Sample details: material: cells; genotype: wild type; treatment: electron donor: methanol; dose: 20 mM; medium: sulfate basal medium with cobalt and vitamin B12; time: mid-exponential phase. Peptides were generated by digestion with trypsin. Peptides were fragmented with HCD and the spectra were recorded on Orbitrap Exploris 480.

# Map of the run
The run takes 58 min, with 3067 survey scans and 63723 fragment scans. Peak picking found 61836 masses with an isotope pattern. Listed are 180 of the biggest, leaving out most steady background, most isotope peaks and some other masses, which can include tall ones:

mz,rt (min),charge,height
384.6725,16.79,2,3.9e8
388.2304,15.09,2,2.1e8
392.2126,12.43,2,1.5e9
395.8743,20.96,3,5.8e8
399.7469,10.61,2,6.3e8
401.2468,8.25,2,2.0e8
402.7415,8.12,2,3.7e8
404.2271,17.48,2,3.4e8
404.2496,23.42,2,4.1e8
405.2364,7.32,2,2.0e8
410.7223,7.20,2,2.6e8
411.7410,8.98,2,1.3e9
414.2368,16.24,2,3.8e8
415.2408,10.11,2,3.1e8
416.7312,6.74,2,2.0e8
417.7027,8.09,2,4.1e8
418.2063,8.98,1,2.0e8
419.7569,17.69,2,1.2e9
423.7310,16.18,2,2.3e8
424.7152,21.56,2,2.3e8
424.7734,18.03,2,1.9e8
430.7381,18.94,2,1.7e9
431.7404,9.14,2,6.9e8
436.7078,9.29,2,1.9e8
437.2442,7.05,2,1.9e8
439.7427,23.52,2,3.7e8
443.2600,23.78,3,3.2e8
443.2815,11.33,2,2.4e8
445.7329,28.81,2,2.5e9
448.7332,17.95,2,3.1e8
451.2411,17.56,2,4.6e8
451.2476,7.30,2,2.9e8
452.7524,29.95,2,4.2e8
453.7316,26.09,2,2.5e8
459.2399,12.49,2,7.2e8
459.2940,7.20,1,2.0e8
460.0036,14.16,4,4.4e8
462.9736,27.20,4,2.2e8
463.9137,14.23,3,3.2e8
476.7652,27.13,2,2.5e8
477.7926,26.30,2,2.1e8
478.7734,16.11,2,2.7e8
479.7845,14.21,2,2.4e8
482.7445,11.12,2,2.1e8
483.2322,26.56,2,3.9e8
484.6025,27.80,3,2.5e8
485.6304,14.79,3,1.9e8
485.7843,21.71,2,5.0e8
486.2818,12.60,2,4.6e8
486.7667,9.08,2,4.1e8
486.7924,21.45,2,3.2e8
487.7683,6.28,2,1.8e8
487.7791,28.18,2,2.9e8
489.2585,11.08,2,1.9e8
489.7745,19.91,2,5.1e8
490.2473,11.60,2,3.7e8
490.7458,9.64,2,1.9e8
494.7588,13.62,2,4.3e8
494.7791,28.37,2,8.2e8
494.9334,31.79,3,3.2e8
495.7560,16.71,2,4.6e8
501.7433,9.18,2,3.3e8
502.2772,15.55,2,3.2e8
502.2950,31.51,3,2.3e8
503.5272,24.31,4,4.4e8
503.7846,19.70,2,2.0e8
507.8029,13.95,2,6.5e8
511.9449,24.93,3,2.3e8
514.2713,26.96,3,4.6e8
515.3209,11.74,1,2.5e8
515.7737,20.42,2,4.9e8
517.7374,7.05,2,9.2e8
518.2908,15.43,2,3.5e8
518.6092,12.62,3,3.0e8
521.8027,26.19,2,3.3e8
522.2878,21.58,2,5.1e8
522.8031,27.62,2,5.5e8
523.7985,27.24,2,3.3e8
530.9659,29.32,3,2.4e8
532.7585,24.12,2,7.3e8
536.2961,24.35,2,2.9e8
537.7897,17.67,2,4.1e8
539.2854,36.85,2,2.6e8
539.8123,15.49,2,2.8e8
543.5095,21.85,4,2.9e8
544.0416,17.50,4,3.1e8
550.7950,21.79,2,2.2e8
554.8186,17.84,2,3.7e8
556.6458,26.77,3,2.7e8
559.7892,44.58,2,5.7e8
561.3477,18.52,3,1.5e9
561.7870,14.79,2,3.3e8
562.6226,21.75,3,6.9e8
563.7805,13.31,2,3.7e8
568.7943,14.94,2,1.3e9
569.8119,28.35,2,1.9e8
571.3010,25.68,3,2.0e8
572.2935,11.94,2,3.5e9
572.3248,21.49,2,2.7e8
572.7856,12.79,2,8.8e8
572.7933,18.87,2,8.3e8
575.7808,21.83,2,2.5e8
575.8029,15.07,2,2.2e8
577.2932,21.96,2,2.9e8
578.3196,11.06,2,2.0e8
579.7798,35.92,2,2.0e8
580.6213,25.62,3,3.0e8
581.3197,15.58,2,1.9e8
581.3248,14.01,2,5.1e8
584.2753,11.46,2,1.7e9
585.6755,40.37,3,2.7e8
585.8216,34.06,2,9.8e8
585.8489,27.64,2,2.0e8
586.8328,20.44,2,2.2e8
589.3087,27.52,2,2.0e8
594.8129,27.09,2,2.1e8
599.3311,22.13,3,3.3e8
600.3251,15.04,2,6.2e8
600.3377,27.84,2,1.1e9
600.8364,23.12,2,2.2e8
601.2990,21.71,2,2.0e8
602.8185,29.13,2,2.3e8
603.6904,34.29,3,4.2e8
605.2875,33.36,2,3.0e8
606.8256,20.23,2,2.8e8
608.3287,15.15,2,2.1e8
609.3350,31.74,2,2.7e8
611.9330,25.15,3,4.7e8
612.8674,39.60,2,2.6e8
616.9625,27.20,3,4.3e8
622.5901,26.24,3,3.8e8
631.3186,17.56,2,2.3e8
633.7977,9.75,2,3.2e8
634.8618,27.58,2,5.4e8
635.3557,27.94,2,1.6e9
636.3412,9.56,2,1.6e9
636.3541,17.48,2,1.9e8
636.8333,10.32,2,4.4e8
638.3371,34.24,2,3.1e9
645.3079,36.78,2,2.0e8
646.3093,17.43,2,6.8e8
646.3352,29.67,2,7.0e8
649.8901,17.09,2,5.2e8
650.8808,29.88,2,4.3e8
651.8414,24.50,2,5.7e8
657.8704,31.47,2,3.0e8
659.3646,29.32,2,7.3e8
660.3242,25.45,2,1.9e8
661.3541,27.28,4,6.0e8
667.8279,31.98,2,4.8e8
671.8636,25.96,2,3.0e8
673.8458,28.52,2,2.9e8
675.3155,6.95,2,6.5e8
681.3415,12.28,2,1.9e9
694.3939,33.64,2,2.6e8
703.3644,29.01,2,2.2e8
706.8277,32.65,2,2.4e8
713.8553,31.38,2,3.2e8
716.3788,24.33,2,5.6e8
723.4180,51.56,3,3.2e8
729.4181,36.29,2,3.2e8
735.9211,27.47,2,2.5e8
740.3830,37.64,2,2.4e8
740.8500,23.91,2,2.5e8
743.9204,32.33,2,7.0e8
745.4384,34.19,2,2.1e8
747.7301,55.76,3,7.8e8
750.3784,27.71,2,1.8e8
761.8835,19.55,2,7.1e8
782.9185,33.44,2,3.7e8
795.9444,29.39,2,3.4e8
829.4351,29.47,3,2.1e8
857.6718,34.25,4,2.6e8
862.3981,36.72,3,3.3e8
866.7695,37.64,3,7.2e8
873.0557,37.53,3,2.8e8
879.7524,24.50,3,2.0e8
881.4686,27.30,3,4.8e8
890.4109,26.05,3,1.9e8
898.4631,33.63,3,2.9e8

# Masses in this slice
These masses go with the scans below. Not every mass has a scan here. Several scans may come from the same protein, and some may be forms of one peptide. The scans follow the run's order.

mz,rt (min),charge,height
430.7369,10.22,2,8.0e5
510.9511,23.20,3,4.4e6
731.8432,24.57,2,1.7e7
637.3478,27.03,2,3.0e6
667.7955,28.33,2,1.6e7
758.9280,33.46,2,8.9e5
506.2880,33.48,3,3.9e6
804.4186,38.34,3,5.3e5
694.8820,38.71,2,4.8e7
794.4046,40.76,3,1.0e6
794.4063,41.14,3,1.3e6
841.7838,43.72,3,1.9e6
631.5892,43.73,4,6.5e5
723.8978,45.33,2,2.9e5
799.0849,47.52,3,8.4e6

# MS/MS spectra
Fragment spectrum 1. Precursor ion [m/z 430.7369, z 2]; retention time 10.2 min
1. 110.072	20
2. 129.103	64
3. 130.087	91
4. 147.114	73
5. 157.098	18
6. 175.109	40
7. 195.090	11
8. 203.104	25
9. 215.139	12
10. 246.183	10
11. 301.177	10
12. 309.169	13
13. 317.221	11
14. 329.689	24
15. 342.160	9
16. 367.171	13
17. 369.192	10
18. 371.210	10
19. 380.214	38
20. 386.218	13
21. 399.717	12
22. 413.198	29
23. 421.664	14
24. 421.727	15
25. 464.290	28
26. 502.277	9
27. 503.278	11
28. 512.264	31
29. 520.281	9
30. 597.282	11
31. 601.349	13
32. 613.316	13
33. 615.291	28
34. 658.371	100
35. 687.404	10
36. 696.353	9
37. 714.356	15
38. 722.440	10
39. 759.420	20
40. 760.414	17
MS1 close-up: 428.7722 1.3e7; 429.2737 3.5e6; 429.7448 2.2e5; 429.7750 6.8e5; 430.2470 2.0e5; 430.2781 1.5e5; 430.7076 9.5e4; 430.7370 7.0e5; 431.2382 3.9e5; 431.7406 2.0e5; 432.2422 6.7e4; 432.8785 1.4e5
Possible peptides:
  TTGHFAVK, probability 0.99
Source protein: Basic amino acid ABC transporter substrate-binding protein (C3Y92_06705, A0A4P6HIG6, Solidesulfovibrio carbinolicus)
Assigned peaks:
1. 110.072	20 [immonium H]
2. 129.103	64 [y1-H2O]
3. 130.087	91 [y1-NH3]
4. 147.114	73 [y1]
5. 157.098	18 [unassigned]
6. 175.109	40 [a2]
7. 195.090	11 [internal GH]
8. 203.104	25 [b2]
9. 215.139	12 [unassigned]
10. 246.183	10 [y2]
11. 301.177	10 [y5++]
12. 309.169	13 [unassigned]
13. 317.221	11 [y3]
14. 329.689	24 [y6++]
15. 342.160	9 [internal GHF]
16. 367.171	13 [unassigned]
17. 369.192	10 [unassigned]
18. 371.210	10 [y7-H2O++]
19. 380.214	38 [y7++]
20. 386.218	13 [unassigned]
21. 399.717	12 [unassigned]
22. 413.198	29 [internal GHFA]
23. 421.664	14 [unassigned]
24. 421.727	15 [prec-H2O++]
25. 464.290	28 [y4]
26. 502.277	9 [unassigned]
27. 503.278	11 [unassigned]
28. 512.264	31 [unassigned]
29. 520.281	9 [unassigned]
30. 597.282	11 [b6-H2O]
31. 601.349	13 [y5]
32. 613.316	13 [unassigned]
33. 615.291	28 [b6]
34. 658.371	100 [y6]
35. 687.404	10 [unassigned]
36. 696.353	9 [b7-H2O]
37. 714.356	15 [b7]
38. 722.440	10 [unassigned]
39. 759.420	20 [y7]
40. 760.414	17 [unassigned]

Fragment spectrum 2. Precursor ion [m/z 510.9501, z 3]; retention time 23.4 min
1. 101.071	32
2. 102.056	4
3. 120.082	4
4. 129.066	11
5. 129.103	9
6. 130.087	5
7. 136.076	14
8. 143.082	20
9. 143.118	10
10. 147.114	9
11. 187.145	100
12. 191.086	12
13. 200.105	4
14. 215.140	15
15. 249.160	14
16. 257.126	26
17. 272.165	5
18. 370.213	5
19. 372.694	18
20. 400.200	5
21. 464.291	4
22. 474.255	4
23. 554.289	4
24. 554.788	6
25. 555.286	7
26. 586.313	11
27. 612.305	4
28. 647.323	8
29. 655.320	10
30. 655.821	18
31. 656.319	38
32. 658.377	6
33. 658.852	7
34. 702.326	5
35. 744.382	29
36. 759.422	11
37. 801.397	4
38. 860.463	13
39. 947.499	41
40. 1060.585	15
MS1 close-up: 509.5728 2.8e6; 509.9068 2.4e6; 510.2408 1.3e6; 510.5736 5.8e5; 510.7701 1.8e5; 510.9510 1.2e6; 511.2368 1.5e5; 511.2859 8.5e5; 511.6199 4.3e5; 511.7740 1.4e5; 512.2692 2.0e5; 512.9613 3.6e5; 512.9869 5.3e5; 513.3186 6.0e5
Relative to scan 1, this peptide measures about 670.37 Da heavier. Recurring here: that scan's y1, y4, y6 and y7.
Possible peptides:
  TLGAQISTTGHFAVK, probability 0.99
Source protein: Basic amino acid ABC transporter substrate-binding protein (C3Y92_06705, A0A4P6HIG6, Solidesulfovibrio carbinolicus)
Assigned peaks:
1. 101.071	32 [immonium Q]
2. 102.056	4 [unassigned]
3. 120.082	4 [immonium F]
4. 129.066	11 [internal GA]
5. 129.103	9 [y1-H2O]
6. 130.087	5 [y1-NH3]
7. 136.076	14 [unassigned]
8. 143.082	20 [unassigned]
9. 143.118	10 [unassigned]
10. 147.114	9 [y1]
11. 187.145	100 [a2]
12. 191.086	12 [unassigned]
13. 200.105	4 [internal AQ]
14. 215.140	15 [b2]
15. 249.160	14 [unassigned]
16. 257.126	26 [internal GAQ]
17. 272.165	5 [b3]
18. 370.213	5 [internal LGAQ]
19. 372.694	18 [unassigned]
20. 400.200	5 [unassigned]
21. 464.291	4 [y4]
22. 474.255	4 [y9++]
23. 554.289	4 [unassigned]
24. 554.788	6 [unassigned]
25. 555.286	7 [unassigned]
26. 586.313	11 [y11-NH3++]
27. 612.305	4 [unassigned]
28. 647.323	8 [unassigned]
29. 655.320	10 [unassigned]
30. 655.821	18 [unassigned]
31. 656.319	38 [unassigned]
32. 658.377	6 [y6]
33. 658.852	7 [y13++]
34. 702.326	5 [unassigned]
35. 744.382	29 [unassigned]
36. 759.422	11 [y7]
37. 801.397	4 [unassigned]
38. 860.463	13 [y8]
39. 947.499	41 [y9]
40. 1060.585	15 [y10]

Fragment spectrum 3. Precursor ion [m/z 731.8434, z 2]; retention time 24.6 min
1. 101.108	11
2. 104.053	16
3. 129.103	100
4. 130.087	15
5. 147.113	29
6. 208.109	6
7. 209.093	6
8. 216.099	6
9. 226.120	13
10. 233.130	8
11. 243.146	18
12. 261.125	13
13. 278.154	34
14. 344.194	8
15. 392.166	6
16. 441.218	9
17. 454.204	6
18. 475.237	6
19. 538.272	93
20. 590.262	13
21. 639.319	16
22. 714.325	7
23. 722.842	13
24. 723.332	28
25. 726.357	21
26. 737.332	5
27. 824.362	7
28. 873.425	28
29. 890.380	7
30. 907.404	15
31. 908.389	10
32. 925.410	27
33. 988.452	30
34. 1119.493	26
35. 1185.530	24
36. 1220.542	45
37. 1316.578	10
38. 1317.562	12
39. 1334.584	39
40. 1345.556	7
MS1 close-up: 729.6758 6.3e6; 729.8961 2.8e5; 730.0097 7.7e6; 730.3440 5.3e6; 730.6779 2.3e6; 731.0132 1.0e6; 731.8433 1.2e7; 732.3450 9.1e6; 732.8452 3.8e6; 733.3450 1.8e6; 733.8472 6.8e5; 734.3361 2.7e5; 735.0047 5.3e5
Possible peptides:
  KNTMDFSTPYMK, probability 0.99
Source protein: Basic amino acid ABC transporter substrate-binding protein (C3Y92_06705, A0A4P6HIG6, Solidesulfovibrio carbinolicus)
Assigned peaks:
1. 101.108	11 [a1]
2. 104.053	16 [immonium M]
3. 129.103	100 [y1-H2O]
4. 130.087	15 [y1-NH3]
5. 147.113	29 [y1]
6. 208.109	6 [unassigned]
7. 209.093	6 [unassigned]
8. 216.099	6 [internal NT]
9. 226.120	13 [b2-NH3]
10. 233.130	8 [unassigned]
11. 243.146	18 [b2]
12. 261.125	13 [y2-NH3]
13. 278.154	34 [y2]
14. 344.194	8 [b3]
15. 392.166	6 [internal PYM]
16. 441.218	9 [y3]
17. 454.204	6 [b8-H2O++]
18. 475.237	6 [b4]
19. 538.272	93 [y4]
20. 590.262	13 [b5]
21. 639.319	16 [y5]
22. 714.325	7 [unassigned]
23. 722.842	13 [prec-H2O++]
24. 723.332	28 [prec-NH3++]
25. 726.357	21 [y6]
26. 737.332	5 [b6]
27. 824.362	7 [b7]
28. 873.425	28 [y7]
29. 890.380	7 [unassigned]
30. 907.404	15 [b8-H2O]
31. 908.389	10 [b8-NH3]
32. 925.410	27 [b8]
33. 988.452	30 [y8]
34. 1119.493	26 [y9]
35. 1185.530	24 [b10]
36. 1220.542	45 [y10]
37. 1316.578	10 [b11]
38. 1317.562	12 [y11-NH3]
39. 1334.584	39 [y11]
40. 1345.556	7 [unassigned]

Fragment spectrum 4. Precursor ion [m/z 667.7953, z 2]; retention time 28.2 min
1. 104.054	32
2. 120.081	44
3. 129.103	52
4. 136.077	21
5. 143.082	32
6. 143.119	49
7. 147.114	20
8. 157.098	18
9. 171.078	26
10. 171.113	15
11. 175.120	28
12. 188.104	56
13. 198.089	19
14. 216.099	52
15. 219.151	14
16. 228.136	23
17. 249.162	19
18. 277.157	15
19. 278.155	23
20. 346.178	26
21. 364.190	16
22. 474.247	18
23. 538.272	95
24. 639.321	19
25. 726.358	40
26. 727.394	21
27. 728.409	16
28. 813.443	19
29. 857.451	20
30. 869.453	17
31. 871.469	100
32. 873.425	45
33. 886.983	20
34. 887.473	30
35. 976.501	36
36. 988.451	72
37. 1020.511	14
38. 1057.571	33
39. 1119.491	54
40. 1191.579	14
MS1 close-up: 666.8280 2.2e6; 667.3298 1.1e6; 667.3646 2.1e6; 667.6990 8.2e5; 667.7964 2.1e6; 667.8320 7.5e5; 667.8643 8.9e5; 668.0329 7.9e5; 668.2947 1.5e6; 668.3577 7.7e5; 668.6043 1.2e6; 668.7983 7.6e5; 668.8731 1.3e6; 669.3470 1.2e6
Compared with scan 3, the neutral mass is about 128.10 Da lighter. The peaks in common include that scan's y1, y2, y4, y5, y6, y7, y8 and y9. Moved by the same mass: that scan's b3 to 216.099 (b2 here).
Possible peptides:
  NTMDFSTPYMK, probability 0.99
Source protein: Basic amino acid ABC transporter substrate-binding protein (C3Y92_06705, A0A4P6HIG6, Solidesulfovibrio carbinolicus)
Assigned peaks:
1. 104.054	32 [immonium M]
2. 120.081	44 [immonium F]
3. 129.103	52 [y1-H2O]
4. 136.077	21 [immonium Y]
5. 143.082	32 [unassigned]
6. 143.119	49 [unassigned]
7. 147.114	20 [y1]
8. 157.098	18 [unassigned]
9. 171.078	26 [unassigned]
10. 171.113	15 [unassigned]
11. 175.120	28 [unassigned]
12. 188.104	56 [a2]
13. 198.089	19 [b2-H2O]
14. 216.099	52 [b2]
15. 219.151	14 [unassigned]
16. 228.136	23 [unassigned]
17. 249.162	19 [unassigned]
18. 277.157	15 [unassigned]
19. 278.155	23 [y2]
20. 346.178	26 [unassigned]
21. 364.190	16 [unassigned]
22. 474.247	18 [unassigned]
23. 538.272	95 [y4]
24. 639.321	19 [y5]
25. 726.358	40 [y6]
26. 727.394	21 [unassigned]
27. 728.409	16 [unassigned]
28. 813.443	19 [unassigned]
29. 857.451	20 [unassigned]
30. 869.453	17 [unassigned]
31. 871.469	100 [unassigned]
32. 873.425	45 [y7]
33. 886.983	20 [unassigned]
34. 887.473	30 [unassigned]
35. 976.501	36 [unassigned]
36. 988.451	72 [y8]
37. 1020.511	14 [unassigned]
38. 1057.571	33 [unassigned]
39. 1119.491	54 [y9]
40. 1191.579	14 [unassigned]

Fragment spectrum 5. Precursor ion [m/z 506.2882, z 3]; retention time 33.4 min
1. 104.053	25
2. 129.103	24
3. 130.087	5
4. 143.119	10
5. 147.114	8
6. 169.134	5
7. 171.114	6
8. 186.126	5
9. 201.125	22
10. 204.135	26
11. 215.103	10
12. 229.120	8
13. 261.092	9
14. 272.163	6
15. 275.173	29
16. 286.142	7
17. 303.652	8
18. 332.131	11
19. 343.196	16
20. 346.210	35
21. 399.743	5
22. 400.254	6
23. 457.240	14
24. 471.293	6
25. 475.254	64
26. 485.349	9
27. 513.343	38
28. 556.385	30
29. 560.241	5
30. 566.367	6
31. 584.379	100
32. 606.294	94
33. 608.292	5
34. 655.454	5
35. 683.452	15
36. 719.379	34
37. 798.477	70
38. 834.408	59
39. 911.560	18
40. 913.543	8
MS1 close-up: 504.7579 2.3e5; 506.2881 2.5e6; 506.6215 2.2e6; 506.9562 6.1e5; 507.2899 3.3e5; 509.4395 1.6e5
Possible peptides:
  KITGLAVDLMEAAGK, probability 0.99
Source protein: Basic amino acid ABC transporter substrate-binding protein (C3Y92_06705, A0A4P6HIG6, Solidesulfovibrio carbinolicus)
Assigned peaks:
1. 104.053	25 [immonium M]
2. 129.103	24 [y1-H2O]
3. 130.087	5 [y1-NH3]
4. 143.119	10 [internal GL-CO]
5. 147.114	8 [y1]
6. 169.134	5 [unassigned]
7. 171.114	6 [internal GL]
8. 186.126	5 [y2-H2O]
9. 201.125	22 [internal DL-CO]
10. 204.135	26 [y2]
11. 215.103	10 [internal VD]
12. 229.120	8 [internal DL]
13. 261.092	9 [internal ME]
14. 272.163	6 [internal ITG]
15. 275.173	29 [y3]
16. 286.142	7 [internal AVD]
17. 303.652	8 [y6++]
18. 332.131	11 [internal MEA]
19. 343.196	16 [internal TGLA]
20. 346.210	35 [y4]
21. 399.743	5 [b8++]
22. 400.254	6 [b4]
23. 457.240	14 [y5-H2O]
24. 471.293	6 [unassigned]
25. 475.254	64 [y5]
26. 485.349	9 [a5]
27. 513.343	38 [b5]
28. 556.385	30 [a6]
29. 560.241	5 [unassigned]
30. 566.367	6 [b6-H2O]
31. 584.379	100 [b6]
32. 606.294	94 [y6]
33. 608.292	5 [unassigned]
34. 655.454	5 [a7]
35. 683.452	15 [b7]
36. 719.379	34 [y7]
37. 798.477	70 [b8]
38. 834.408	59 [y8]
39. 911.560	18 [b9]
40. 913.543	8 [unassigned]

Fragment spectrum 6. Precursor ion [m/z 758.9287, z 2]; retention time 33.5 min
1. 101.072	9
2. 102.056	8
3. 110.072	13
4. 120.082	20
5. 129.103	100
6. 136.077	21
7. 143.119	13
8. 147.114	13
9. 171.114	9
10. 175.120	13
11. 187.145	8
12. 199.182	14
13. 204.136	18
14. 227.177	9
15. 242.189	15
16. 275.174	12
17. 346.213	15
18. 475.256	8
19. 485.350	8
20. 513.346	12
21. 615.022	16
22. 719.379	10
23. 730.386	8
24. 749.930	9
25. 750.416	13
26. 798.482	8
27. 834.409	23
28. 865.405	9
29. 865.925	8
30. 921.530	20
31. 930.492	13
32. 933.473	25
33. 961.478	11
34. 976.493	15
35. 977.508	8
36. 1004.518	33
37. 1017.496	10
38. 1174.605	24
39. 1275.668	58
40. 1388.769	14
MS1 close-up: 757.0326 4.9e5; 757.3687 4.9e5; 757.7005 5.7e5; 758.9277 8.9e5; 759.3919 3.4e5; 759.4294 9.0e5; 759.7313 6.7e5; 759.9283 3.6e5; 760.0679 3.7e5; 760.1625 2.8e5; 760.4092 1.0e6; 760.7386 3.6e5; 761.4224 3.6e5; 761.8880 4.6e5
Same neutral mass as scan 5, in a different charge state and at about the same time. Shared peaks include scan 5's b8, y1, y2, y3, y4, y5, y7 and y8.
Possible peptides:
  KITGLAVDLMEAAGK, probability 0.99
Source protein: Basic amino acid ABC transporter substrate-binding protein (C3Y92_06705, A0A4P6HIG6, Solidesulfovibrio carbinolicus)
Assigned peaks:
1. 101.072	9 [unassigned]
2. 102.056	8 [immonium E]
3. 110.072	13 [unassigned]
4. 120.082	20 [unassigned]
5. 129.103	100 [y1-H2O]
6. 136.077	21 [unassigned]
7. 143.119	13 [internal GL-CO]
8. 147.114	13 [y1]
9. 171.114	9 [internal GL]
10. 175.120	13 [unassigned]
11. 187.145	8 [unassigned]
12. 199.182	14 [unassigned]
13. 204.136	18 [y2]
14. 227.177	9 [unassigned]
15. 242.189	15 [b2]
16. 275.174	12 [y3]
17. 346.213	15 [y4]
18. 475.256	8 [y5]
19. 485.350	8 [a5]
20. 513.346	12 [b5]
21. 615.022	16 [unassigned]
22. 719.379	10 [y7]
23. 730.386	8 [unassigned]
24. 749.930	9 [prec-H2O++]
25. 750.416	13 [prec-NH3++]
26. 798.482	8 [b8]
27. 834.409	23 [y8]
28. 865.405	9 [unassigned]
29. 865.925	8 [unassigned]
30. 921.530	20 [unassigned]
31. 930.492	13 [unassigned]
32. 933.473	25 [y9]
33. 961.478	11 [unassigned]
34. 976.493	15 [unassigned]
35. 977.508	8 [unassigned]
36. 1004.518	33 [y10]
37. 1017.496	10 [unassigned]
38. 1174.605	24 [unassigned]
39. 1275.668	58 [y13]
40. 1388.769	14 [y14]

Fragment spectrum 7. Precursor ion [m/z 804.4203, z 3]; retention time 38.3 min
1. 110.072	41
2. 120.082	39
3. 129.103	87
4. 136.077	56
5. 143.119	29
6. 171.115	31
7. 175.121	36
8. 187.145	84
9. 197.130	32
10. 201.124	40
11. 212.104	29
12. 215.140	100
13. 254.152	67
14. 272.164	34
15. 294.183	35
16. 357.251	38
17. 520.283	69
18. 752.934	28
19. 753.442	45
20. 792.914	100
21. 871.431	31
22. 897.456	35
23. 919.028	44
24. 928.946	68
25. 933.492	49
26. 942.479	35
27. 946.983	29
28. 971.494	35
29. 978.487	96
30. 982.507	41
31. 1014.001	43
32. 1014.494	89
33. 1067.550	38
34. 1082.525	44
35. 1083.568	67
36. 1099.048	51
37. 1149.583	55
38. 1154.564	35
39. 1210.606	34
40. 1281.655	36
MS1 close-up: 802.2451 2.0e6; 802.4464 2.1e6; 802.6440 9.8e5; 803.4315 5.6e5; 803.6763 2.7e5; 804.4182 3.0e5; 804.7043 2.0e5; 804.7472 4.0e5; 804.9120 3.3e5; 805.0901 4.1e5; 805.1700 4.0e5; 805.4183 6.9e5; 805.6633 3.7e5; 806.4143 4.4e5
Possible peptides:
  ITGLAVDLM(ox)EAAGKEAGFTPEFK, probability 0.99
Source protein: Basic amino acid ABC transporter substrate-binding protein (C3Y92_06705, A0A4P6HIG6, Solidesulfovibrio carbinolicus)
Assigned peaks:
1. 110.072	41 [unassigned]
2. 120.082	39 [immonium F]
3. 129.103	87 [y1-H2O]
4. 136.077	56 [unassigned]
5. 143.119	29 [internal GL-CO]
6. 171.115	31 [internal GL]
7. 175.121	36 [unassigned]
8. 187.145	84 [a2]
9. 197.130	32 [b2-H2O]
10. 201.124	40 [unassigned]
11. 212.104	29 [unassigned]
12. 215.140	100 [b2]
13. 254.152	67 [b3-H2O]
14. 272.164	34 [b3]
15. 294.183	35 [y2]
16. 357.251	38 [unassigned]
17. 520.283	69 [y4]
18. 752.934	28 [unassigned]
19. 753.442	45 [unassigned]
20. 792.914	100 [unassigned]
21. 871.431	31 [y16++]
22. 897.456	35 [unassigned]
23. 919.028	44 [unassigned]
24. 928.946	68 [y17++]
25. 933.492	49 [unassigned]
26. 942.479	35 [unassigned]
27. 946.983	29 [unassigned]
28. 971.494	35 [unassigned]
29. 978.487	96 [y18++]
30. 982.507	41 [unassigned]
31. 1014.001	43 [y19++]
32. 1014.494	89 [unassigned]
33. 1067.550	38 [unassigned]
34. 1082.525	44 [unassigned]
35. 1083.568	67 [unassigned]
36. 1099.048	51 [y21++]
37. 1149.583	55 [y22++]
38. 1154.564	35 [unassigned]
39. 1210.606	34 [y11]
40. 1281.655	36 [y12]

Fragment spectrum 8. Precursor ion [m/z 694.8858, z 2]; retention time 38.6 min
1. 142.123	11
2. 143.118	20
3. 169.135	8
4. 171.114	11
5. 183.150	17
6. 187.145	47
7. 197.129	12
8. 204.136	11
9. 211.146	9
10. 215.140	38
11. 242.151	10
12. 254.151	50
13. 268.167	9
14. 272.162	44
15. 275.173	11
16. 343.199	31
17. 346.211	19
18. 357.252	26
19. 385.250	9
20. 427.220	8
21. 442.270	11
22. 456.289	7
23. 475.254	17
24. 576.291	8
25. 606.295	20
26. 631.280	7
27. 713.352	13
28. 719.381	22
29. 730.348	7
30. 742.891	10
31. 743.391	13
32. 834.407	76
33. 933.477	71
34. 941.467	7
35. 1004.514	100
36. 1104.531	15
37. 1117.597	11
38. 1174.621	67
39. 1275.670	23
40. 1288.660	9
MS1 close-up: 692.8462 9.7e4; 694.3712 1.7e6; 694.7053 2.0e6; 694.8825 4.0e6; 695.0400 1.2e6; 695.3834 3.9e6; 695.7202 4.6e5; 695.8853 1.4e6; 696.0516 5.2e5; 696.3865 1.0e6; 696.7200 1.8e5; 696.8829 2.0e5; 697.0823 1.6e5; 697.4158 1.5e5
Compared with scan 5, the neutral mass is about 128.09 Da lighter. Recurring here: that scan's y2, y3, y4, y5, y6, y7 and y8. Moved by the same mass: that scan's b4 to 272.162 (b3 here), b5 to 385.250 (b4 here), b6 to 456.289 (b5 here).
Possible peptides:
  ITGLAVDLMEAAGK, probability 0.90
Source protein: Basic amino acid ABC transporter substrate-binding protein (C3Y92_06705, A0A4P6HIG6, Solidesulfovibrio carbinolicus)
Assigned peaks:
1. 142.123	11 [unassigned]
2. 143.118	20 [unassigned]
3. 169.135	8 [unassigned]
4. 171.114	11 [unassigned]
5. 183.150	17 [unassigned]
6. 187.145	47 [a2]
7. 197.129	12 [b2-H2O]
8. 204.136	11 [y2]
9. 211.146	9 [unassigned]
10. 215.140	38 [b2]
11. 242.151	10 [internal GLA]
12. 254.151	50 [b3-H2O]
13. 268.167	9 [unassigned]
14. 272.162	44 [b3]
15. 275.173	11 [y3]
16. 343.199	31 [internal TGLA]
17. 346.211	19 [y4]
18. 357.252	26 [a4]
19. 385.250	9 [b4]
20. 427.220	8 [unassigned]
21. 442.270	11 [unassigned]
22. 456.289	7 [b5]
23. 475.254	17 [y5]
24. 576.291	8 [unassigned]
25. 606.295	20 [y6]
26. 631.280	7 [unassigned]
27. 713.352	13 [unassigned]
28. 719.381	22 [y7]
29. 730.348	7 [unassigned]
30. 742.891	10 [unassigned]
31. 743.391	13 [unassigned]
32. 834.407	76 [y8]
33. 933.477	71 [y9]
34. 941.467	7 [unassigned]
35. 1004.514	100 [y10]
36. 1104.531	15 [unassigned]
37. 1117.597	11 [y11]
38. 1174.621	67 [y12]
39. 1275.670	23 [y13]
40. 1288.660	9 [unassigned]
Likely interfering peptide: GLPLTDPVAIYEVHAGSWR, charge 3, m/z 694.37; its peaks: b2 171.114, b3 268.167, y5 576.291, y6 713.352, y8 941.467, y9 1104.531, y11 1288.660

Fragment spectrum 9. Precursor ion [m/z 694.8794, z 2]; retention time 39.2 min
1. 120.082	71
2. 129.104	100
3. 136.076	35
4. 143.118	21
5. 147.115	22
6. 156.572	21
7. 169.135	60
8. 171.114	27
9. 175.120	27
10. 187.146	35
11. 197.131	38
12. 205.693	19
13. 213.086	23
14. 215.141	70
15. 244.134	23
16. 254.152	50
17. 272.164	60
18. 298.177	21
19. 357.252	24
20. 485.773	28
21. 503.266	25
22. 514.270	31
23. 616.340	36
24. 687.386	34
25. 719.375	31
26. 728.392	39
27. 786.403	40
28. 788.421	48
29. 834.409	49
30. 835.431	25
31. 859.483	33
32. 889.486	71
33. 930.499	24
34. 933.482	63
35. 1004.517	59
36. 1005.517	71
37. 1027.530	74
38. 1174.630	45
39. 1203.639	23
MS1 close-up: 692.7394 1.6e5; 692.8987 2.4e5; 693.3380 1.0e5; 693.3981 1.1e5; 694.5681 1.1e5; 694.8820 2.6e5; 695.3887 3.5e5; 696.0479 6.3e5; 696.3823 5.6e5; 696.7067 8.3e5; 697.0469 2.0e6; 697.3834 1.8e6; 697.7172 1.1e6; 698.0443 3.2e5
Same precursor as scan 8. Shared peaks include scan 8's b2, b3, y7, y8, y9, y10 and y12.
Possible peptides:
  ITGLAVDLMEAAGK, probability 0.99
Source protein: Basic amino acid ABC transporter substrate-binding protein (C3Y92_06705, A0A4P6HIG6, Solidesulfovibrio carbinolicus)
Assigned peaks:
1. 120.082	71 [unassigned]
2. 129.104	100 [y1-H2O]
3. 136.076	35 [unassigned]
4. 143.118	21 [unassigned]
5. 147.115	22 [y1]
6. 156.572	21 [unassigned]
7. 169.135	60 [unassigned]
8. 171.114	27 [unassigned]
9. 175.120	27 [unassigned]
10. 187.146	35 [a2]
11. 197.131	38 [b2-H2O]
12. 205.693	19 [unassigned]
13. 213.086	23 [unassigned]
14. 215.141	70 [b2]
15. 244.134	23 [unassigned]
16. 254.152	50 [b3-H2O]
17. 272.164	60 [b3]
18. 298.177	21 [unassigned]
19. 357.252	24 [unassigned]
20. 485.773	28 [unassigned]
21. 503.266	25 [unassigned]
22. 514.270	31 [unassigned]
23. 616.340	36 [unassigned]
24. 687.386	34 [unassigned]
25. 719.375	31 [y7]
26. 728.392	39 [unassigned]
27. 786.403	40 [unassigned]
28. 788.421	48 [unassigned]
29. 834.409	49 [y8]
30. 835.431	25 [unassigned]
31. 859.483	33 [unassigned]
32. 889.486	71 [unassigned]
33. 930.499	24 [unassigned]
34. 933.482	63 [y9]
35. 1004.517	59 [y10]
36. 1005.517	71 [y10 isotope]
37. 1027.530	74 [unassigned]
38. 1174.630	45 [y12]
39. 1203.639	23 [unassigned]

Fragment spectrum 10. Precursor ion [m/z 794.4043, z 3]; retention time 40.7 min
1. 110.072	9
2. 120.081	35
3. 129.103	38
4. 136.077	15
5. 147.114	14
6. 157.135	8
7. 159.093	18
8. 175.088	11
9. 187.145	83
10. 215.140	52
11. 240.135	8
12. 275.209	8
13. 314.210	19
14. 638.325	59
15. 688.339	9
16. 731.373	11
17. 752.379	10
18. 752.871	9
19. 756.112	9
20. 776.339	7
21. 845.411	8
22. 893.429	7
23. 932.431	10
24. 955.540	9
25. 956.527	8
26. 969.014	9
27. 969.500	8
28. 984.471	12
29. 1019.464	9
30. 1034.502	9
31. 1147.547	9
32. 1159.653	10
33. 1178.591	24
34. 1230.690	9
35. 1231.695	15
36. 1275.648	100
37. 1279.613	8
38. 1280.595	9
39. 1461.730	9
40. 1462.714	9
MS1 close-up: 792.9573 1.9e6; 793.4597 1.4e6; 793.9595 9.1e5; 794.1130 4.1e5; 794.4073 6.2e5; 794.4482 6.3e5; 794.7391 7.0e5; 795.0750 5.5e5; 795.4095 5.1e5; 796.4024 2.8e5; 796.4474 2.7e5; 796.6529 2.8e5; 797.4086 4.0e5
Possible peptides:
  TIVFATDATWPPMEFVNADKK, probability 0.90
Source protein: Basic amino acid ABC transporter substrate-binding protein (C3Y92_06705, A0A4P6HIG6, Solidesulfovibrio carbinolicus)
Assigned peaks:
1. 110.072	9 [unassigned]
2. 120.081	35 [immonium F]
3. 129.103	38 [y1-H2O]
4. 136.077	15 [unassigned]
5. 147.114	14 [y1]
6. 157.135	8 [unassigned]
7. 159.093	18 [immonium W]
8. 175.088	11 [unassigned]
9. 187.145	83 [a2]
10. 215.140	52 [b2]
11. 240.135	8 [unassigned]
12. 275.209	8 [y2]
13. 314.210	19 [b3]
14. 638.325	59 [y11++]
15. 688.339	9 [unassigned]
16. 731.373	11 [y12++]
17. 752.379	10 [unassigned]
18. 752.871	9 [unassigned]
19. 756.112	9 [unassigned]
20. 776.339	7 [unassigned]
21. 845.411	8 [unassigned]
22. 893.429	7 [unassigned]
23. 932.431	10 [unassigned]
24. 955.540	9 [unassigned]
25. 956.527	8 [unassigned]
26. 969.014	9 [unassigned]
27. 969.500	8 [unassigned]
28. 984.471	12 [unassigned]
29. 1019.464	9 [unassigned]
30. 1034.502	9 [y18++]
31. 1147.547	9 [unassigned]
32. 1159.653	10 [unassigned]
33. 1178.591	24 [y10]
34. 1230.690	9 [unassigned]
35. 1231.695	15 [unassigned]
36. 1275.648	100 [y11]
37. 1279.613	8 [unassigned]
38. 1280.595	9 [unassigned]
39. 1461.730	9 [y12]
40. 1462.714	9 [unassigned]

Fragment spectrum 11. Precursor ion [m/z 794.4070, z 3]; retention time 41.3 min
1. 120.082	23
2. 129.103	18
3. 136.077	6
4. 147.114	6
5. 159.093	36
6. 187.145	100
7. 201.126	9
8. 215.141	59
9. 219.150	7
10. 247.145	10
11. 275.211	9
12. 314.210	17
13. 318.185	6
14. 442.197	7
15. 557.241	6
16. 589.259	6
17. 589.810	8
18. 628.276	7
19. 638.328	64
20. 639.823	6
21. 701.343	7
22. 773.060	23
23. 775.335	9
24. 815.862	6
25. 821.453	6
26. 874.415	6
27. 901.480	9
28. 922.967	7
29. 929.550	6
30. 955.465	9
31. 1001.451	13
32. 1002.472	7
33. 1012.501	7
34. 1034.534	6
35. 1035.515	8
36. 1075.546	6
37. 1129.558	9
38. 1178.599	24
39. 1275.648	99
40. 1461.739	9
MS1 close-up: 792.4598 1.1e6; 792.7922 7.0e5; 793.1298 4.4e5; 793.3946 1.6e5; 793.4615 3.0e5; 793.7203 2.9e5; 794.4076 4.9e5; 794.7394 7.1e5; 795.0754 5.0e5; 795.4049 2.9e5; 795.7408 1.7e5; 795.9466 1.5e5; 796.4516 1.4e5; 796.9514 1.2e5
Same precursor as scan 10. The peaks in common include scan 10's b2, b3, y1, y2, y10, y11, y11++ and y12.
Possible peptides:
  TIVFATDATWPPMEFVNADKK, probability 0.90
Source protein: Basic amino acid ABC transporter substrate-binding protein (C3Y92_06705, A0A4P6HIG6, Solidesulfovibrio carbinolicus)
Assigned peaks:
1. 120.082	23 [immonium F]
2. 129.103	18 [y1-H2O]
3. 136.077	6 [unassigned]
4. 147.114	6 [y1]
5. 159.093	36 [immonium W]
6. 187.145	100 [a2]
7. 201.126	9 [unassigned]
8. 215.141	59 [b2]
9. 219.150	7 [internal VF-CO]
10. 247.145	10 [internal VF]
11. 275.211	9 [y2]
12. 314.210	17 [b3]
13. 318.185	6 [internal VFA]
14. 442.197	7 [unassigned]
15. 557.241	6 [unassigned]
16. 589.259	6 [unassigned]
17. 589.810	8 [y10++]
18. 628.276	7 [unassigned]
19. 638.328	64 [y11++]
20. 639.823	6 [unassigned]
21. 701.343	7 [unassigned]
22. 773.060	23 [unassigned]
23. 775.335	9 [unassigned]
24. 815.862	6 [unassigned]
25. 821.453	6 [y7]
26. 874.415	6 [unassigned]
27. 901.480	9 [unassigned]
28. 922.967	7 [unassigned]
29. 929.550	6 [unassigned]
30. 955.465	9 [unassigned]
31. 1001.451	13 [unassigned]
32. 1002.472	7 [unassigned]
33. 1012.501	7 [unassigned]
34. 1034.534	6 [unassigned]
35. 1035.515	8 [unassigned]
36. 1075.546	6 [unassigned]
37. 1129.558	9 [unassigned]
38. 1178.599	24 [y10]
39. 1275.648	99 [y11]
40. 1461.739	9 [y12]

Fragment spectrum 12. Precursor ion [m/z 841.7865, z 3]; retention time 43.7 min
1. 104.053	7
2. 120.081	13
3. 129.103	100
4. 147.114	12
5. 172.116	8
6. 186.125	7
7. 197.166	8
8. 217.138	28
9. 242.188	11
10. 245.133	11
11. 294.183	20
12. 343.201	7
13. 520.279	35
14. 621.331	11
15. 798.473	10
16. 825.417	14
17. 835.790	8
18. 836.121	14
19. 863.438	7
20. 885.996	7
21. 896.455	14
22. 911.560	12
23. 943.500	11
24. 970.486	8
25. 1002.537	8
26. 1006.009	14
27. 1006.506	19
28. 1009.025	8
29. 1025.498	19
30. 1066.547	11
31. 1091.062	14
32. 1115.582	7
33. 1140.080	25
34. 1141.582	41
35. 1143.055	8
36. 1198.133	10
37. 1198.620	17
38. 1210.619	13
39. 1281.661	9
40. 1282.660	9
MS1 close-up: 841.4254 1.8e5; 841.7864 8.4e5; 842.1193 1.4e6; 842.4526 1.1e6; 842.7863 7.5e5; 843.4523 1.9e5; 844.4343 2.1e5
Compared with scan 6, this peptide measures about 1006.49 Da heavier. The peaks in common include that scan's b2, b8 and y1. Shifted by that mass: that scan's y2 to 1210.619 (y11 here), y3 to 1281.661 (y12 here).
Possible peptides:
  KITGLAVDLMEAAGKEAGFTPEFK, probability 0.99
Source protein: Basic amino acid ABC transporter substrate-binding protein (C3Y92_06705, A0A4P6HIG6, Solidesulfovibrio carbinolicus)
Assigned peaks:
1. 104.053	7 [immonium M]
2. 120.081	13 [immonium F]
3. 129.103	100 [y1-H2O]
4. 147.114	12 [y1]
5. 172.116	8 [unassigned]
6. 186.125	7 [internal GK]
7. 197.166	8 [unassigned]
8. 217.138	28 [internal LM-CO]
9. 242.188	11 [b2]
10. 245.133	11 [internal LM]
11. 294.183	20 [y2]
12. 343.201	7 [internal TGLA]
13. 520.279	35 [y4]
14. 621.331	11 [y5]
15. 798.473	10 [b8]
16. 825.417	14 [y7]
17. 835.790	8 [prec-H2O+++]
18. 836.121	14 [prec-NH3+++]
19. 863.438	7 [y16++]
20. 885.996	7 [unassigned]
21. 896.455	14 [y8]
22. 911.560	12 [b9]
23. 943.500	11 [b19-NH3++]
24. 970.486	8 [y18++]
25. 1002.537	8 [b20++]
26. 1006.009	14 [y19++]
27. 1006.506	19 [y19++ isotope]
28. 1009.025	8 [unassigned]
29. 1025.498	19 [y9]
30. 1066.547	11 [unassigned]
31. 1091.062	14 [y21++]
32. 1115.582	7 [b22++]
33. 1140.080	25 [unassigned]
34. 1141.582	41 [y22++]
35. 1143.055	8 [unassigned]
36. 1198.133	10 [y23++]
37. 1198.620	17 [unassigned]
38. 1210.619	13 [y11]
39. 1281.661	9 [y12]
40. 1282.660	9 [y12 isotope]

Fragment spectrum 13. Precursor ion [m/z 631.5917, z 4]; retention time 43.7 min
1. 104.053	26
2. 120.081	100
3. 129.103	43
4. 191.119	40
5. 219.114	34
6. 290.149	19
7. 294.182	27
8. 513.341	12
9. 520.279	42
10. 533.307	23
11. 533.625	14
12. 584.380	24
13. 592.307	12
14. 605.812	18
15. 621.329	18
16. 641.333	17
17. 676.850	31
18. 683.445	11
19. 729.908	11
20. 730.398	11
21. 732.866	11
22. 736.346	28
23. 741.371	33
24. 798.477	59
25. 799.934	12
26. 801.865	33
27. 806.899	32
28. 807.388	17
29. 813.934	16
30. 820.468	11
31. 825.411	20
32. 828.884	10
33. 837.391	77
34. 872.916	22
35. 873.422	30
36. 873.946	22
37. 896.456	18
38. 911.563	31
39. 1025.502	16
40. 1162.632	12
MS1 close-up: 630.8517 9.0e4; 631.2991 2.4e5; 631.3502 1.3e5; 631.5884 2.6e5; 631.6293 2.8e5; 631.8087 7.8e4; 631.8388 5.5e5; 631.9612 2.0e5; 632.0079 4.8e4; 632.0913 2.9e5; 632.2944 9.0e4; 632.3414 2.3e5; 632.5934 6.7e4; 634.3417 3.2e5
Same neutral mass as scan 12, in a different charge state and at about the same time. The peaks in common include scan 12's b8, b9, y2, y4, y5, y7, y8 and y9.
Possible peptides:
  KITGLAVDLMEAAGKEAGFTPEFK, probability 0.99
Source protein: Basic amino acid ABC transporter substrate-binding protein (C3Y92_06705, A0A4P6HIG6, Solidesulfovibrio carbinolicus)
Assigned peaks:
1. 104.053	26 [immonium M]
2. 120.081	100 [immonium F]
3. 129.103	43 [y1-H2O]
4. 191.119	40 [unassigned]
5. 219.114	34 [unassigned]
6. 290.149	19 [unassigned]
7. 294.182	27 [y2]
8. 513.341	12 [b5]
9. 520.279	42 [y4]
10. 533.307	23 [unassigned]
11. 533.625	14 [unassigned]
12. 584.380	24 [b6]
13. 592.307	12 [unassigned]
14. 605.812	18 [y11++]
15. 621.329	18 [y5]
16. 641.333	17 [y12++]
17. 676.850	31 [y13++]
18. 683.445	11 [b7]
19. 729.908	11 [unassigned]
20. 730.398	11 [unassigned]
21. 732.866	11 [y14-NH3++]
22. 736.346	28 [unassigned]
23. 741.371	33 [y14++]
24. 798.477	59 [b8]
25. 799.934	12 [unassigned]
26. 801.865	33 [unassigned]
27. 806.899	32 [y15++]
28. 807.388	17 [unassigned]
29. 813.934	16 [unassigned]
30. 820.468	11 [unassigned]
31. 825.411	20 [y7]
32. 828.884	10 [unassigned]
33. 837.391	77 [unassigned]
34. 872.916	22 [unassigned]
35. 873.422	30 [unassigned]
36. 873.946	22 [unassigned]
37. 896.456	18 [y8]
38. 911.563	31 [b9]
39. 1025.502	16 [y9]
40. 1162.632	12 [unassigned]

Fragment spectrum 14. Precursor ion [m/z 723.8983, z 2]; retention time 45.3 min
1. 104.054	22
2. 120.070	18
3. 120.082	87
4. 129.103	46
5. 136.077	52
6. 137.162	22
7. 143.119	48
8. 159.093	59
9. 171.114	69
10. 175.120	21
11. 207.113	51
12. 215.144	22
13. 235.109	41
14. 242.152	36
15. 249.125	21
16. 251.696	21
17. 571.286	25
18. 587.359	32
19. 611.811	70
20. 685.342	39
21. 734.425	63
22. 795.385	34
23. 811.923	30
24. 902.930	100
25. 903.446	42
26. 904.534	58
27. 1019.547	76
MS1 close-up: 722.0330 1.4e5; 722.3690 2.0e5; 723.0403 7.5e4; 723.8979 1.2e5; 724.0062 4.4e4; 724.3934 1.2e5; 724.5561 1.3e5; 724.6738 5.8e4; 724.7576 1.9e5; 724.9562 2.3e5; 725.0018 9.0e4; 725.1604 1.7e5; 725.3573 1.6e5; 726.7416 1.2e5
Possible peptides:
  AVAWDGIFAGLAAGK, probability 0.90
Source protein: Basic amino acid ABC transporter substrate-binding protein (C3Y92_06705, A0A4P6HIG6, Solidesulfovibrio carbinolicus)
Assigned peaks:
1. 104.054	22 [unassigned]
2. 120.070	18 [unassigned]
3. 120.082	87 [immonium F]
4. 129.103	46 [y1-H2O]
5. 136.077	52 [unassigned]
6. 137.162	22 [unassigned]
7. 143.119	48 [a2]
8. 159.093	59 [immonium W]
9. 171.114	69 [b2]
10. 175.120	21 [unassigned]
11. 207.113	51 [unassigned]
12. 215.144	22 [unassigned]
13. 235.109	41 [unassigned]
14. 242.152	36 [b3]
15. 249.125	21 [unassigned]
16. 251.696	21 [unassigned]
17. 571.286	25 [unassigned]
18. 587.359	32 [y7]
19. 611.811	70 [unassigned]
20. 685.342	39 [unassigned]
21. 734.425	63 [y8]
22. 795.385	34 [unassigned]
23. 811.923	30 [unassigned]
24. 902.930	100 [unassigned]
25. 903.446	42 [unassigned]
26. 904.534	58 [y10]
27. 1019.547	76 [unassigned]

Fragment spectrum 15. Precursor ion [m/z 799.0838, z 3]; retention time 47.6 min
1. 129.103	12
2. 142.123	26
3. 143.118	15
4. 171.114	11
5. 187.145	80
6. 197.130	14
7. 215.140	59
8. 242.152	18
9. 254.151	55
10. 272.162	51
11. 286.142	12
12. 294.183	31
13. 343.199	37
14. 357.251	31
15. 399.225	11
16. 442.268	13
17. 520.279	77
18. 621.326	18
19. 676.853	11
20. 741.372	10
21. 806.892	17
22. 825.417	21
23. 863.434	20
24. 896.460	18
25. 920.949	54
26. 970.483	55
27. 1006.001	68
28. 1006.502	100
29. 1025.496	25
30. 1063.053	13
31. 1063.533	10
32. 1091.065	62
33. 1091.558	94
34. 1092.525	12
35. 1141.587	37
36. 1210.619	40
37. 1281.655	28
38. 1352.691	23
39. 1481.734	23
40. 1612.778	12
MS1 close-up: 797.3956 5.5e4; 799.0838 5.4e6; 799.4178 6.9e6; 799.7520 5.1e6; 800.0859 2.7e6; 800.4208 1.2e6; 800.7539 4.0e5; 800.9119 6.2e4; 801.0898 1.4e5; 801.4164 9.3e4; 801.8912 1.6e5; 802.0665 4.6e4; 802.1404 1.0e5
Compared with scan 7, this peptide measures about 16.01 Da lighter. Recurring here: scan 7's b2, b3, y2, y4, y11 and y12. Moved by the same mass, divided by the ion's charge: scan 7's y16++ to 863.434, y17++ to 920.949, y18++ to 970.483, y19++ to 1006.001, y21++ to 1091.065.
Possible peptides:
  ITGLAVDLMEAAGKEAGFTPEFK, probability 0.99
Source protein: Basic amino acid ABC transporter substrate-binding protein (C3Y92_06705, A0A4P6HIG6, Solidesulfovibrio carbinolicus)
Assigned peaks:
1. 129.103	12 [y1-H2O]
2. 142.123	26 [unassigned]
3. 143.118	15 [internal GL-CO]
4. 171.114	11 [internal GL]
5. 187.145	80 [a2]
6. 197.130	14 [b2-H2O]
7. 215.140	59 [b2]
8. 242.152	18 [internal GLA]
9. 254.151	55 [b3-H2O]
10. 272.162	51 [b3]
11. 286.142	12 [internal AVD]
12. 294.183	31 [y2]
13. 343.199	37 [internal TGLA]
14. 357.251	31 [unassigned]
15. 399.225	11 [internal LAVD]
16. 442.268	13 [unassigned]
17. 520.279	77 [y4]
18. 621.326	18 [y5]
19. 676.853	11 [y13++]
20. 741.372	10 [y14++]
21. 806.892	17 [y15++]
22. 825.417	21 [y7]
23. 863.434	20 [y16++]
24. 896.460	18 [y8]
25. 920.949	54 [y17++]
26. 970.483	55 [y18++]
27. 1006.001	68 [y19++]
28. 1006.502	100 [y19++ isotope]
29. 1025.496	25 [y9]
30. 1063.053	13 [unassigned]
31. 1063.533	10 [unassigned]
32. 1091.065	62 [y21++]
33. 1091.558	94 [y21++ isotope]
34. 1092.525	12 [unassigned]
35. 1141.587	37 [y22++]
36. 1210.619	40 [y11]
37. 1281.655	28 [y12]
38. 1352.691	23 [y13]
39. 1481.734	23 [y14]
40. 1612.778	12 [y15]

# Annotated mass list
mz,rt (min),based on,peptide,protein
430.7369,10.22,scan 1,TTGHFAVK,Basic amino acid ABC transporter substrate-binding protein (A0A4P6HIG6)
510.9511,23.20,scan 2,TLGAQISTTGHFAVK,Basic amino acid ABC transporter substrate-binding protein (A0A4P6HIG6)
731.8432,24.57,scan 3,KNTMDFSTPYMK,Basic amino acid ABC transporter substrate-binding protein (A0A4P6HIG6)
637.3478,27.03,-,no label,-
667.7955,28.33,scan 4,NTMDFSTPYMK,Basic amino acid ABC transporter substrate-binding protein (A0A4P6HIG6)
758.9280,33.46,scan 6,KITGLAVDLMEAAGK,Basic amino acid ABC transporter substrate-binding protein (A0A4P6HIG6)
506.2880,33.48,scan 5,KITGLAVDLMEAAGK,Basic amino acid ABC transporter substrate-binding protein (A0A4P6HIG6)
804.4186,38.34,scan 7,ITGLAVDLM(ox)EAAGKEAGFTPEFK,Basic amino acid ABC transporter substrate-binding protein (A0A4P6HIG6)
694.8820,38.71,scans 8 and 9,ITGLAVDLMEAAGK,Basic amino acid ABC transporter substrate-binding protein (A0A4P6HIG6)
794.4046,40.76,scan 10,TIVFATDATWPPMEFVNADKK,Basic amino acid ABC transporter substrate-binding protein (A0A4P6HIG6)
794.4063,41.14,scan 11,TIVFATDATWPPMEFVNADKK,Basic amino acid ABC transporter substrate-binding protein (A0A4P6HIG6)
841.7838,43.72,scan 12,KITGLAVDLMEAAGKEAGFTPEFK,Basic amino acid ABC transporter substrate-binding protein (A0A4P6HIG6)
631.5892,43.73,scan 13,KITGLAVDLMEAAGKEAGFTPEFK,Basic amino acid ABC transporter substrate-binding protein (A0A4P6HIG6)
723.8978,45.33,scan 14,AVAWDGIFAGLAAGK,Basic amino acid ABC transporter substrate-binding protein (A0A4P6HIG6)
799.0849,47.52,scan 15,ITGLAVDLMEAAGKEAGFTPEFK,Basic amino acid ABC transporter substrate-binding protein (A0A4P6HIG6)

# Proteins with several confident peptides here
- Scans 1, 2, 3, 4, 5, 6, 7, 8, 9, 10, 11, 12, 13, 14 and 15: 10 peptides of Basic amino acid ABC transporter substrate-binding protein (C3Y92_06705, A0A4P6HIG6, Solidesulfovibrio carbinolicus). These scans cover residues 23-81, 96-107 and 130-144 of its 246 residues.